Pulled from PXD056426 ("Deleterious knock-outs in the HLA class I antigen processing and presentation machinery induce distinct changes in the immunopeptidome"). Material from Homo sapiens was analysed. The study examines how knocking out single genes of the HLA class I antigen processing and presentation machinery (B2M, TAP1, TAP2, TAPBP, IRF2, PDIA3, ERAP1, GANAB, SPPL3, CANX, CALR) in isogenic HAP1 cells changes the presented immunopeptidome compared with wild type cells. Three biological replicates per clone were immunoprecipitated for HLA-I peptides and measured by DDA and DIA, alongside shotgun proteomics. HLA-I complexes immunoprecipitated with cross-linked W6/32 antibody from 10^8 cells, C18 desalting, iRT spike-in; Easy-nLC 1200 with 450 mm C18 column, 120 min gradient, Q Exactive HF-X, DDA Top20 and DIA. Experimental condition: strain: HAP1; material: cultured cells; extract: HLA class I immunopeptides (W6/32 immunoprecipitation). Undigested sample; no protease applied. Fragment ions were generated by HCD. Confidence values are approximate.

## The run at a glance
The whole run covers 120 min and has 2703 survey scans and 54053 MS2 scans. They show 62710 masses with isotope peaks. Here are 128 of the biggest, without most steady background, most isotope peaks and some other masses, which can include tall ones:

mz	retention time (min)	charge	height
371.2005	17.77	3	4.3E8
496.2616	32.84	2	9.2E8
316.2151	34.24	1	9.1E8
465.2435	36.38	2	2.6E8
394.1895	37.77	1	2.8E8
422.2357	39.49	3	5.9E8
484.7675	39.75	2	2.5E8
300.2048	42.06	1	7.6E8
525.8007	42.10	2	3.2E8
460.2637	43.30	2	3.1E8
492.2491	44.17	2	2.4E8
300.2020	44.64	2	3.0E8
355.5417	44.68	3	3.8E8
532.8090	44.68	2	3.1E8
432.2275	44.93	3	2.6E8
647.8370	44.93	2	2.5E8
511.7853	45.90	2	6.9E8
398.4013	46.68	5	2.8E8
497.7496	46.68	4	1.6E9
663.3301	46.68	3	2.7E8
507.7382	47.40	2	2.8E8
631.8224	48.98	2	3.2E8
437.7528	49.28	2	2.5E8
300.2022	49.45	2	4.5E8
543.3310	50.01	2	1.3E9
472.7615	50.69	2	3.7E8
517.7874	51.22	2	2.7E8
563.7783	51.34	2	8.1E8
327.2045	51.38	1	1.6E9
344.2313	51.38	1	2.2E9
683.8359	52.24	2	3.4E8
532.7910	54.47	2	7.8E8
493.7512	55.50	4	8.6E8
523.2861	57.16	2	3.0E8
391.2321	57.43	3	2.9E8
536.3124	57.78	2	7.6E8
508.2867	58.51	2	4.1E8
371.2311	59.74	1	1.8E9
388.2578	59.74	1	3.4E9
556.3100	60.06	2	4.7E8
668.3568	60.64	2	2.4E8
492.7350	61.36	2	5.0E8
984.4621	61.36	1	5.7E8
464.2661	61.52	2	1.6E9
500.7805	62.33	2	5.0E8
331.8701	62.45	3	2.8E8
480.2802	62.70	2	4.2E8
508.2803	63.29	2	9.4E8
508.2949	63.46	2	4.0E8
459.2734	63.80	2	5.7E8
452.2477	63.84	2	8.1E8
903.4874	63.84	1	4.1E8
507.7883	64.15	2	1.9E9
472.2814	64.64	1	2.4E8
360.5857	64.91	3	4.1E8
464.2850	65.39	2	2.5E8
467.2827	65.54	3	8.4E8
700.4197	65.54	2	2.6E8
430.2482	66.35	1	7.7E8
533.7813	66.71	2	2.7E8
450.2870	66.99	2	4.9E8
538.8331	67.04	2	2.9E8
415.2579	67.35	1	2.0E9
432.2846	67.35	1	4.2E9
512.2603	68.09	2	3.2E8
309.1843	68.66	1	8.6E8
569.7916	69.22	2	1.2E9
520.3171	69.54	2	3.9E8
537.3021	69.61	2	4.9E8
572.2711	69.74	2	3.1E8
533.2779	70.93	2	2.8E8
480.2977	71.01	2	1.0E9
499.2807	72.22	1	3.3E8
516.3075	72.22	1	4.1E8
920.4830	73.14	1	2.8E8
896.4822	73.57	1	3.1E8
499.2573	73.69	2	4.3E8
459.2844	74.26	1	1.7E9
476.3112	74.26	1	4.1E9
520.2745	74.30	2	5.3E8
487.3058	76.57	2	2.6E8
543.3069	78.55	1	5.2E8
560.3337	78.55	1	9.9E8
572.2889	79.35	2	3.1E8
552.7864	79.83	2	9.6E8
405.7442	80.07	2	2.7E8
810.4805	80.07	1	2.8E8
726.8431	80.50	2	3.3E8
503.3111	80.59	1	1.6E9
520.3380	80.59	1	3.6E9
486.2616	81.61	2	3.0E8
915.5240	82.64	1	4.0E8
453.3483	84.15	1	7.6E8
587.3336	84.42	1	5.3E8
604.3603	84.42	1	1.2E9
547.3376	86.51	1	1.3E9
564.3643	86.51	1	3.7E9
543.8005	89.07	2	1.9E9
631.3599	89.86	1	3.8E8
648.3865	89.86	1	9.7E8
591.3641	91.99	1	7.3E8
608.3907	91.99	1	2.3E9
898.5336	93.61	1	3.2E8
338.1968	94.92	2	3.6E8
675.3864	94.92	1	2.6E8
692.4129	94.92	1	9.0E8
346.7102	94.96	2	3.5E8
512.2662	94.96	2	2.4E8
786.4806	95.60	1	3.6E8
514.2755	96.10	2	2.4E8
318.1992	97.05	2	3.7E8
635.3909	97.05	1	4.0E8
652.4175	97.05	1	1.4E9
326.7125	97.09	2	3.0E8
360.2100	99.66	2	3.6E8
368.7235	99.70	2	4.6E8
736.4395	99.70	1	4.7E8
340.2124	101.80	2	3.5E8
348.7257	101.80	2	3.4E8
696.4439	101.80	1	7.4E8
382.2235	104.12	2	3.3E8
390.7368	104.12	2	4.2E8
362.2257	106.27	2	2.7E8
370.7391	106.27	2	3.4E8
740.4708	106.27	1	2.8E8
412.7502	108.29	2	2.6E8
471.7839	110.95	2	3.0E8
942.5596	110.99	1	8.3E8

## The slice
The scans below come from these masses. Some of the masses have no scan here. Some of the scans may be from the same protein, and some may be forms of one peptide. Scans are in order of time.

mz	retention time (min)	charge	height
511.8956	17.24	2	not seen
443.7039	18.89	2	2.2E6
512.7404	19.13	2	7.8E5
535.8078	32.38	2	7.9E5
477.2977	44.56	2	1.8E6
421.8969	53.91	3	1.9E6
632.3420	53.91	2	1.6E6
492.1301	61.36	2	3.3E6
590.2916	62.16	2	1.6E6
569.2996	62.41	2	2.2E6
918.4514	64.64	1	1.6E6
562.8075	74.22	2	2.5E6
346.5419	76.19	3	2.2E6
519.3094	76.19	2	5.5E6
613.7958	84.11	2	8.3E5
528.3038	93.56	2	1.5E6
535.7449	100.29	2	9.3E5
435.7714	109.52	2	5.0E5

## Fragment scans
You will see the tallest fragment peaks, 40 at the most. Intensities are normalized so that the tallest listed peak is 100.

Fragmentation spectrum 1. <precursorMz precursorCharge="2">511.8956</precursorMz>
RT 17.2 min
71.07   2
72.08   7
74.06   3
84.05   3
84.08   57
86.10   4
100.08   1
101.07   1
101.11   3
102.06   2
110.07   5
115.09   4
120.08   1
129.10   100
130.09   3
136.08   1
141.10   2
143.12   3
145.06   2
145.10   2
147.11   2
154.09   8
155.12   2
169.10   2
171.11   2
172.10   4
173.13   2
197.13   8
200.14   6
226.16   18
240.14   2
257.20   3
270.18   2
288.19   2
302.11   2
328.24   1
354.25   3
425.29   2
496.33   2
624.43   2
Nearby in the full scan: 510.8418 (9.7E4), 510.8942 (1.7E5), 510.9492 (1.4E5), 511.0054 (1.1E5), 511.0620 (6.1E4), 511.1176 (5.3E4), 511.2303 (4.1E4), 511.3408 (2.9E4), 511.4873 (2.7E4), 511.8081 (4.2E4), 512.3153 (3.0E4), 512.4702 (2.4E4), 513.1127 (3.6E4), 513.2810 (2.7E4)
Candidate: KILVIILVL-(-0.98) (tentative, 60%)
Peak assignments:
- imm(K-NH3), 84.08
- imm(V), 72.08
- imm(L/I), 86.10
- a1, 101.11

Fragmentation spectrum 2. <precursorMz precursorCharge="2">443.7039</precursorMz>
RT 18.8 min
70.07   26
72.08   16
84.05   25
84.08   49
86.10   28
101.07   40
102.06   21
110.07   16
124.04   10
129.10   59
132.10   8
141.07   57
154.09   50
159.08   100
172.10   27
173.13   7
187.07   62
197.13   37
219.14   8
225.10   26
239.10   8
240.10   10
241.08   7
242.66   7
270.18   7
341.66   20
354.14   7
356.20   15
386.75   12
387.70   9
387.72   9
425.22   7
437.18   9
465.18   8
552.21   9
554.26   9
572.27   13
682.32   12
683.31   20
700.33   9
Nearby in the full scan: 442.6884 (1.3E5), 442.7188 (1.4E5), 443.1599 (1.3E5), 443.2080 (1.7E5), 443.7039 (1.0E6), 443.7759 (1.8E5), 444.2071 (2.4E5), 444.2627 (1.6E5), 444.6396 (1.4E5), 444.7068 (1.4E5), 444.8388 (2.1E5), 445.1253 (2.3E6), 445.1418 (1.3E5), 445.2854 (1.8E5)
Candidate: GEQESHSL (good, 95%)
Peak assignments:
- a2, 159.08
- b2, 187.07
- imm(Q), 101.07
- imm(L/I), 86.10
- imm(E-H2O), 84.05
- imm(E), 102.06
- y6-NH3, 683.31
- y6-H2O++, 341.66
- imm(H), 110.07
- y3, 356.20
- y5, 572.27
- y6-H2O, 682.32
- y5-H2O, 554.26
- y6, 700.33
- y1, 132.10
- y2, 219.14
- internal ESH, 354.14
- y4-H2O, 425.22

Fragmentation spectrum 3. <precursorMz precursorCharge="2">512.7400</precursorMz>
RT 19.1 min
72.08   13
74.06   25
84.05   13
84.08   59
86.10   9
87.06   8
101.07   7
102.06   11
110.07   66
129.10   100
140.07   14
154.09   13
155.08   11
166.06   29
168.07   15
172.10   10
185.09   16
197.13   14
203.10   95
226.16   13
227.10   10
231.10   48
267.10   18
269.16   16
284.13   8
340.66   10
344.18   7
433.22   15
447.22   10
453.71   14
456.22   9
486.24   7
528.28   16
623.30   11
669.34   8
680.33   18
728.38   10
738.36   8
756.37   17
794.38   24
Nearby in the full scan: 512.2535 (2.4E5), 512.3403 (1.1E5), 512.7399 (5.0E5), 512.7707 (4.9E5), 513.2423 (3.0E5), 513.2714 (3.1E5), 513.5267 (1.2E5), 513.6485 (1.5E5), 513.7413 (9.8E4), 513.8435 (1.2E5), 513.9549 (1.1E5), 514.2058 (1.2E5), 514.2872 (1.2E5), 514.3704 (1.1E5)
Candidate: TENGDKITM(+15.99) (firm, 99%)
Peak assignments:
- a2, 203.10
- imm(K-NH3), 84.08
- b2, 231.10
- y1, 166.06
- a1, 74.06
- y7, 794.38
- y6, 680.33
- y2, 267.10
- imm(E-H2O), 84.05
- imm(E), 102.06
- imm(L/I), 86.10
- imm(N), 87.06

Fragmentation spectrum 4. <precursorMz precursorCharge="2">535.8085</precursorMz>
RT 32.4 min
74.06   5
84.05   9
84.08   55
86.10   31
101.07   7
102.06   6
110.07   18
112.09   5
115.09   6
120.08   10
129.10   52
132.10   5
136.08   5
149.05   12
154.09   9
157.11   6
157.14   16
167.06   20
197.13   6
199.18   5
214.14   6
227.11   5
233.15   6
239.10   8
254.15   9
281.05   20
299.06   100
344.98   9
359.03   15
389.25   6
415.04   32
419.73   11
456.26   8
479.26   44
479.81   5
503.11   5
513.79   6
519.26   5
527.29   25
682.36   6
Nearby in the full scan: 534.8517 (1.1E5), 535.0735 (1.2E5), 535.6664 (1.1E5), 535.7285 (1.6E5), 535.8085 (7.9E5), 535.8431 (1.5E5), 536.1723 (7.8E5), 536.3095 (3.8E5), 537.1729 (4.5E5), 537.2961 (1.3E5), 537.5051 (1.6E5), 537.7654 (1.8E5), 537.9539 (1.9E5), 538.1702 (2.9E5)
Candidate: REVAPERTL (firm, 99%)
Peak assignments:
- imm(L/I), 86.10
- prec-NH3++, 527.29
- b7++, 419.73
- imm(E-H2O), 84.05
- b4, 456.26
- imm(E), 102.06
- b6, 682.36
- y3, 389.25
- y2, 233.15
- imm(T), 74.06
- imm(R-NH3), 112.09
- y1, 132.10

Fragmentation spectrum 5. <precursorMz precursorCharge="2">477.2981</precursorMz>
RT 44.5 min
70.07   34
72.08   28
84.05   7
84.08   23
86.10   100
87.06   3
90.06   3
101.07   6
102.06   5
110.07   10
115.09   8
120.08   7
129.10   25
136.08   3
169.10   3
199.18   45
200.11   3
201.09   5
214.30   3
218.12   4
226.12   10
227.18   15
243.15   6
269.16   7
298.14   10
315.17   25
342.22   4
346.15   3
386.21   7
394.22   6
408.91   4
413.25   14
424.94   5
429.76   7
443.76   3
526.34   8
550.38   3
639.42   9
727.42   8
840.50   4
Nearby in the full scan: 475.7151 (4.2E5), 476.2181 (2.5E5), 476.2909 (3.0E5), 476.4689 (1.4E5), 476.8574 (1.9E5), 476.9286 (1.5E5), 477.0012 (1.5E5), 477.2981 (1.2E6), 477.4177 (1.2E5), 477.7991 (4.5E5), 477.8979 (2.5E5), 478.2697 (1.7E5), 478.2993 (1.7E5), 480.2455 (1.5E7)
Candidate: ILNKVAPQA (firm, 99%)
Peak assignments:
- imm(L/I), 86.10
- a2, 199.18
- imm(P), 70.07
- imm(V), 72.08
- y3, 315.17
- imm(K-NH3), 84.08
- b2, 227.18
- internal NKVA, 413.25
- y3-NH3, 298.14
- internal PQ, 226.12
- b6, 639.42
- y7, 727.42
- y4, 386.21
- imm(Q-NH3), 84.05
- imm(Q), 101.07
- internal NK, 243.15
- y2-NH3, 201.09
- internal NKV, 342.22
- y8, 840.50
- y2, 218.12
- imm(N), 87.06
- y1, 90.06
- internal AP, 169.10
- y2-H2O, 200.11
- b5-H2O, 550.38

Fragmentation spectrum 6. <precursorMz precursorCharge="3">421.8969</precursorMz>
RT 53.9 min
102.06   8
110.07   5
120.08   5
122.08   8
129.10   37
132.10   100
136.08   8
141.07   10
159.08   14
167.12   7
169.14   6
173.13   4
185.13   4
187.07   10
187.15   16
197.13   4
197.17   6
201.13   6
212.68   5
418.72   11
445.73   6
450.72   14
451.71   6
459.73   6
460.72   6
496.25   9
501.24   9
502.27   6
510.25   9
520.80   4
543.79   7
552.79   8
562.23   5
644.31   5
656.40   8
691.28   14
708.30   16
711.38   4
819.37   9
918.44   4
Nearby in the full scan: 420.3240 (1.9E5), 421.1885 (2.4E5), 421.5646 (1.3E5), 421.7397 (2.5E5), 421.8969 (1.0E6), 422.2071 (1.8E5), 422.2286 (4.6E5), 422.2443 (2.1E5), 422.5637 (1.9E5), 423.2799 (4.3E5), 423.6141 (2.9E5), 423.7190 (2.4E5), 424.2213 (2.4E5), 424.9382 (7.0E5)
Candidate: REM(+15.99)EEKVTLL (firm, 99%)
Peak assignments:
- y1, 132.10
- b5, 691.28
- b7-H2O++, 450.72
- b8-H2O++, 501.24
- b8++, 510.25
- b6, 819.37
- imm(E), 102.06
- b7++, 459.73
- b4, 562.23
- b7, 918.44

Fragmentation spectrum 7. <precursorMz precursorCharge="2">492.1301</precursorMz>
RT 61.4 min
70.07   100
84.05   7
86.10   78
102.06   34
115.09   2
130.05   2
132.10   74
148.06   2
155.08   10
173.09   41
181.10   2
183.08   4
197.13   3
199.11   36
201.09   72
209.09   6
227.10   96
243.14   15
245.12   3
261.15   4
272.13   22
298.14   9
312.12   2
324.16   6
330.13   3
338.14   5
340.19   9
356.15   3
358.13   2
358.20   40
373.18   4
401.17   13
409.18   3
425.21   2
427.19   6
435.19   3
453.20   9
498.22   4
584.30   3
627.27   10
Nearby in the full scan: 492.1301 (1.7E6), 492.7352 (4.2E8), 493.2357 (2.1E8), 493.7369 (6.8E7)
Candidate: none found
Some peaks fit a peptide that may have been co-isolated: AEAEPEPEL, 2+, precursor 492.73. Ions: y1 132.10, b2 201.09, y2 261.15, b3 272.13, y3 358.20, b4 401.17, b5 498.22, y5 584.30, b6 627.27

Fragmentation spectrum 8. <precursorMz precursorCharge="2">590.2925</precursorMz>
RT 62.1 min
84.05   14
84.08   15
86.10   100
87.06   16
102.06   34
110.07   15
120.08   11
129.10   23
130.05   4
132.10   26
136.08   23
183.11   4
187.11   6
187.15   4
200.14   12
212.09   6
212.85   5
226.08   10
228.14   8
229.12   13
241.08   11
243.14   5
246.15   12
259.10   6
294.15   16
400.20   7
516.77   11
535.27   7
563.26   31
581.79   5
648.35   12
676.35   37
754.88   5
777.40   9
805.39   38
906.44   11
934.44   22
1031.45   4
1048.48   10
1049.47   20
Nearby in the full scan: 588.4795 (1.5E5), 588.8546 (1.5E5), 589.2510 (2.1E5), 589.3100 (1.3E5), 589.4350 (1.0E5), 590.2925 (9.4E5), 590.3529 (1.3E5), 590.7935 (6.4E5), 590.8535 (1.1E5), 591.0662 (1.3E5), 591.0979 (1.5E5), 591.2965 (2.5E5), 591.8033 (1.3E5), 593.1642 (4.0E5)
Candidate: RENYLEENL (firm, 99%)
Peak assignments:
- imm(L/I), 86.10
- b6, 805.39
- b5, 676.35
- imm(E), 102.06
- b4, 563.26
- y1, 132.10
- imm(Y), 136.08
- b7, 934.44
- imm(N), 87.06
- imm(E-H2O), 84.05
- y2-NH3, 229.12
- y2, 246.15
- a5, 648.35
- internal EE-H2O, 241.08
- a7, 906.44
- b8, 1048.48
- a6, 777.40
- y2-H2O, 228.14
- b3, 400.20
- a4, 535.27
- internal EE, 259.10
- internal LE, 243.14
- b8-NH3, 1031.45

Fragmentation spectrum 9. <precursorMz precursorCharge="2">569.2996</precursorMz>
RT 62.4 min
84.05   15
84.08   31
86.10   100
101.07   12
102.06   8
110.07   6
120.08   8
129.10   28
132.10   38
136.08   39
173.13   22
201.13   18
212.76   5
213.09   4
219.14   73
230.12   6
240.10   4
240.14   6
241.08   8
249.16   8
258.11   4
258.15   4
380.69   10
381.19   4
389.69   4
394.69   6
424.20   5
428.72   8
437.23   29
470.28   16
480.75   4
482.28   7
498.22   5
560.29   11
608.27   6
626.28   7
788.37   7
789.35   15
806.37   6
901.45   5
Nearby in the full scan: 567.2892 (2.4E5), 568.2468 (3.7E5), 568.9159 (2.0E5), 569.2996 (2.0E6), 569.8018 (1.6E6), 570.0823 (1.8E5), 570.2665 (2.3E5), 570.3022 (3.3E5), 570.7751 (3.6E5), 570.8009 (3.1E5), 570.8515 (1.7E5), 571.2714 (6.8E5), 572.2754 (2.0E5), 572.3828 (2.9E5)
Candidate: QEEKQYISL (firm, 99%)
Peak assignments:
- imm(L/I), 86.10
- y2, 219.14
- imm(Y), 136.08
- y1, 132.10
- imm(K-NH3), 84.08
- y2-H2O, 201.13
- imm(E-H2O), 84.05
- b6-NH3, 789.35
- a1, 101.07
- prec-H2O++, 560.29
- imm(E), 102.06
- b2-NH3, 241.08
- b5-NH3, 626.28
- b6-H2O, 788.37
- b6-H2O++, 394.69
- a2, 230.12
- internal EK-H2O, 240.14
- b6, 806.37
- b4-NH3, 498.22
- b7-H2O, 901.45
- b2-H2O, 240.10
- b2, 258.11
- internal EK, 258.15

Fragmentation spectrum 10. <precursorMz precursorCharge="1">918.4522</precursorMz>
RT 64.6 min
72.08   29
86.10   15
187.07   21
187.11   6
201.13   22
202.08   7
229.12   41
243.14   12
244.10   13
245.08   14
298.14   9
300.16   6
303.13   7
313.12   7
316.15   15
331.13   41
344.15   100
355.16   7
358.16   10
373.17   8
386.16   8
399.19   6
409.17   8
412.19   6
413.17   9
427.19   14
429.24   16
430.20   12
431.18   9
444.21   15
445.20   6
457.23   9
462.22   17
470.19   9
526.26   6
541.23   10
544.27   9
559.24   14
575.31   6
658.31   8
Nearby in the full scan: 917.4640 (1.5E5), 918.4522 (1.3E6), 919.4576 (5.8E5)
Candidate: VEDLSLEN (fair, 75%); VEDLSGGEL (speculative, 10%)
Peak assignments for the leading candidate:
- b3, 344.15
- b2, 229.12
- imm(V), 72.08
- a2, 201.13
- y4, 462.22
- a4, 429.24
- imm(L/I), 86.10
- a3, 316.15
- y4-H2O, 444.21
- internal ED, 245.08
- y2-H2O, 244.10
- internal LE, 243.14
- internal EDL, 358.16
- b5, 544.27
- b4, 457.23
- y5, 575.31
- b5-H2O, 526.26
- y4-NH3, 445.20

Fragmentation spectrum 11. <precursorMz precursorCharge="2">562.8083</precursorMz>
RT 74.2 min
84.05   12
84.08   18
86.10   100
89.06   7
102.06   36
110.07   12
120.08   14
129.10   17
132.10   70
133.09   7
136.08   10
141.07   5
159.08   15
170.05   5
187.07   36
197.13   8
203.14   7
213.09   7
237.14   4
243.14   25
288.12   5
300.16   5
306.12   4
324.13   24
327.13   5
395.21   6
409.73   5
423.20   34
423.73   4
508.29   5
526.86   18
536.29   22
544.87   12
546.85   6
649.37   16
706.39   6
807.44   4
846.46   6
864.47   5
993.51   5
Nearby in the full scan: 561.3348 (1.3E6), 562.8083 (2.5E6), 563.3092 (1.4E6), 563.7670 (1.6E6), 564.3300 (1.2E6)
Candidate: GEHVILGTGEL (firm, 99%)
Peak assignments:
- imm(L/I), 86.10
- y1, 132.10
- imm(E), 102.06
- b2, 187.07
- b4, 423.20
- y2-H2O, 243.14
- b3, 324.13
- b5, 536.29
- b6, 649.37
- a2, 159.08
- imm(E-H2O), 84.05
- imm(H), 110.07
- b7, 706.39
- a4, 395.21
- b9-H2O, 846.46
- a5, 508.29
- internal TGE, 288.12
- b10, 993.51
- b9, 864.47
- y3-H2O, 300.16
- b8, 807.44
- b3-H2O, 306.12
- internal HV, 237.14
- b9-H2O++, 423.73

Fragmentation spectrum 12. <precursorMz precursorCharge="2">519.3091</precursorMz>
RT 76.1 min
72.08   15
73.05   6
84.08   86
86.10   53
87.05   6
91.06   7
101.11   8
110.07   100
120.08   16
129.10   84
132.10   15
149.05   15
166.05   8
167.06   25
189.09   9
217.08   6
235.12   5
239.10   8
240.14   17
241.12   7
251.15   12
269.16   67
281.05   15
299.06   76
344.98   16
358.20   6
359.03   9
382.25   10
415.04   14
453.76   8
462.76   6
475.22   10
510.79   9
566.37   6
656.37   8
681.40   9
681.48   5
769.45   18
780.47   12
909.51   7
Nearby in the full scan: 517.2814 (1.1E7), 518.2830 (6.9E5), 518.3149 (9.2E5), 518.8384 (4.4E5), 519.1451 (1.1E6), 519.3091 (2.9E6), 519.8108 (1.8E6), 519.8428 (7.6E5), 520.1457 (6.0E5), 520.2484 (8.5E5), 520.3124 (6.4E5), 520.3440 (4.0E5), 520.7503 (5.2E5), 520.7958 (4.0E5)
Candidate: KEVDALLHL (firm, 99%)
Peak assignments:
- imm(H), 110.07
- imm(K-NH3), 84.08
- y2, 269.16
- imm(L/I), 86.10
- b7, 769.45
- b2-H2O, 240.14
- imm(V), 72.08
- y1, 132.10
- y2-H2O, 251.15
- y7, 780.47
- y3, 382.25
- prec-NH3++, 510.79
- y6, 681.40
- b8++, 453.76
- a1, 101.11
- b6, 656.37
- b2-NH3, 241.12
- y8, 909.51
- y5, 566.37

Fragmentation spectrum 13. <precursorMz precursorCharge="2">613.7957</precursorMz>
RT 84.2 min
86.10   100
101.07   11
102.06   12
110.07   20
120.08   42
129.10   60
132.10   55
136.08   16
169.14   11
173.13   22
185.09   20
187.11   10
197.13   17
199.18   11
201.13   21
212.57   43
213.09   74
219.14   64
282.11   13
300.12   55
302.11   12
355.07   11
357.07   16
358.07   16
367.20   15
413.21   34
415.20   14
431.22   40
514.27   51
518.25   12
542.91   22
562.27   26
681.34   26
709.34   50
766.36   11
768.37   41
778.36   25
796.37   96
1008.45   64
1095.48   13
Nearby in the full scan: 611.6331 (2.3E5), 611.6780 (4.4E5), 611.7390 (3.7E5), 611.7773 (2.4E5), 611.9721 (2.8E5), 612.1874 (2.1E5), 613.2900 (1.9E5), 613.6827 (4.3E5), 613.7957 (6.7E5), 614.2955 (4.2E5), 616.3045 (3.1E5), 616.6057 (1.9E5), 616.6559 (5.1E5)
Candidate: REEFFSPDSL (firm, 99%)
Peak assignments:
- imm(L/I), 86.10
- b6, 796.37
- internal PD, 213.09
- b8, 1008.45
- y2, 219.14
- internal SPD, 300.12
- y1, 132.10
- b5, 709.34
- imm(F), 120.08
- a6, 768.37
- y4, 431.22
- y4-H2O, 413.21
- a5, 681.34
- b4, 562.27
- b6-H2O, 778.36
- y2-H2O, 201.13
- internal SP, 185.09
- b3, 415.20
- b9, 1095.48
- internal SPD-H2O, 282.11
- y5, 518.25
- imm(E), 102.06

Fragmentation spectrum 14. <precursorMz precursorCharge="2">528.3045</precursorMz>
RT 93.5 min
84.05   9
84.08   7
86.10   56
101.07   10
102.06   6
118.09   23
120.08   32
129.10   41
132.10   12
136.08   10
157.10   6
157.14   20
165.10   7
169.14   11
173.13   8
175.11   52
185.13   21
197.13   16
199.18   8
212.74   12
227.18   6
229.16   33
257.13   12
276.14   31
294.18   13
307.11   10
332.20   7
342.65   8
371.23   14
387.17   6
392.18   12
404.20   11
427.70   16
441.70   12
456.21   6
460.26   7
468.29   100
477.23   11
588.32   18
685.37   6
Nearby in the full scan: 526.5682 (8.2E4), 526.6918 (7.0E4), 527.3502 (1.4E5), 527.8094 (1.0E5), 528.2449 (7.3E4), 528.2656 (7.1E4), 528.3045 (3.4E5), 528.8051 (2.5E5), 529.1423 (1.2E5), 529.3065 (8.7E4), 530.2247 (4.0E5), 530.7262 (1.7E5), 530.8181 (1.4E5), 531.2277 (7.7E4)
Candidate: AIFQQPPVGV (firm, 99%)
Peak assignments:
- y5, 468.29
- imm(L/I), 86.10
- y2, 175.11
- imm(F), 120.08
- internal FQ, 276.14
- y1, 118.09
- b2, 185.13
- a2, 157.14
- b5, 588.32
- internal PV, 197.13
- y4, 371.23
- internal PPV, 294.18
- internal QQ, 257.13
- internal PV-CO, 169.14
- internal FQQ, 404.20
- imm(Q), 101.07
- imm(Q-NH3), 84.05
- b4, 460.26
- b3, 332.20
- b6, 685.37
- y2-H2O, 157.10

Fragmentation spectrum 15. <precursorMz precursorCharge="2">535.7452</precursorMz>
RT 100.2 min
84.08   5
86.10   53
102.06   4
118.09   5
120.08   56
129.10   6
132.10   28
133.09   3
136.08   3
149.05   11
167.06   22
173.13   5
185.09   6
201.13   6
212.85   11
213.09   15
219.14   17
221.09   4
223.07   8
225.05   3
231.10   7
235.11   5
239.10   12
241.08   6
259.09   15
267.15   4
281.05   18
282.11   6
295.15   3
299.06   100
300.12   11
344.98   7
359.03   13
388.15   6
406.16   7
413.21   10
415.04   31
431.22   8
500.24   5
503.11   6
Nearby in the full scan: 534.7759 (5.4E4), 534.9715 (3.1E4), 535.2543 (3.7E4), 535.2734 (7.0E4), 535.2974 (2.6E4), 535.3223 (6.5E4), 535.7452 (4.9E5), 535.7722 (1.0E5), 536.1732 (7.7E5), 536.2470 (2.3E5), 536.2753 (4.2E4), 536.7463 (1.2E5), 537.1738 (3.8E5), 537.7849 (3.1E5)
Against scan 13, this peptide measures about 156.10 Da lighter. Recurring here: scan 13's y1, y2 and y4. Moved by the same mass: that scan's b3 to 259.09 (b2 here), b4 to 406.16 (b3 here).
Candidate: EEFFSPDSL (firm, 99%)
Peak assignments:
- imm(F), 120.08
- imm(L/I), 86.10
- y1, 132.10
- y2, 219.14
- b2, 259.09
- internal PD, 213.09
- internal SPD, 300.12
- y4-H2O, 413.21
- y4, 431.22
- a2, 231.10
- b3, 406.16
- b2-H2O, 241.08
- b3-H2O, 388.15
- internal SPD-H2O, 282.11
- y2-H2O, 201.13
- internal SP, 185.09
- y5-H2O, 500.24
- internal FS, 235.11
- internal FF-CO, 267.15
- a1, 102.06
- internal FF, 295.15

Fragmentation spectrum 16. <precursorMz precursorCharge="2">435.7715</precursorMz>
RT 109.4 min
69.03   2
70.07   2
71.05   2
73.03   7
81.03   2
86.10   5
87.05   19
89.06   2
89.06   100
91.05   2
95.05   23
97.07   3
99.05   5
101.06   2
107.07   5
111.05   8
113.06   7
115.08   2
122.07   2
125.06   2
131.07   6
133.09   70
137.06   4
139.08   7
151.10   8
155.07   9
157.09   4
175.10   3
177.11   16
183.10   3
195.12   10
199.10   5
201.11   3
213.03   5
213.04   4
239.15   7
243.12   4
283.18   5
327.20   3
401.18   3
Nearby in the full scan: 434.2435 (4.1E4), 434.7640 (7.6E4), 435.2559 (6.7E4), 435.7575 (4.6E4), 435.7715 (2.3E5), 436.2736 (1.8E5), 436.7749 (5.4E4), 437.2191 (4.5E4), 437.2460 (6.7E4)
Candidate: unassigned

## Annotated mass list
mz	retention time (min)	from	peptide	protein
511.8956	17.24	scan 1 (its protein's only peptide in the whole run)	KILVIILVL-(-0.98) (uncertain)	B4GALNT2, if the peptide is right (rests on one peptide)
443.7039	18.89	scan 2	GEQESHSL	SUZ12
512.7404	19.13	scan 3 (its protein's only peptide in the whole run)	TENGDKITM(+15.99)	ELF2 (rests on one peptide)
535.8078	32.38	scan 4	REVAPERTL	RADIL
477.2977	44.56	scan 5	ILNKVAPQA	SLIT2
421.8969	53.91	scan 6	REM(+15.99)EEKVTLL	NEK9
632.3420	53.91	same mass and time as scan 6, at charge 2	REM(+15.99)EEKVTLL	NEK9
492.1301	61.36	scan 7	unlabelled	-
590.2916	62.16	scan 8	RENYLEENL	DHX30
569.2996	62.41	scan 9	QEEKQYISL	KATNBL1
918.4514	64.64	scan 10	VEDLSLEN (uncertain)	-
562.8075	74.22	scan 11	GEHVILGTGEL	EFTUD2
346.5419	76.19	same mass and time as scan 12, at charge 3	KEVDALLHL	KIFC1
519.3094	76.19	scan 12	KEVDALLHL	KIFC1
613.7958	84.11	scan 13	REEFFSPDSL	ZBTB5
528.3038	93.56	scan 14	AIFQQPPVGV	DHX30
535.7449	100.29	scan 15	EEFFSPDSL	ZBTB5
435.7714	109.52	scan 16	unlabelled	-

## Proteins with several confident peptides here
- Scans 8 and 14: 2 peptides of ATP-dependent RNA helicase DHX30 (DHX30, Q7L2E3). These scans cover residues 715-724 and 958-966 of its 1194 residues.
- Scans 13 and 15: 2 peptides of Zinc finger and BTB domain-containing protein 5 (ZBTB5, O15062). These scans cover residues 229-238 of its 677 residues.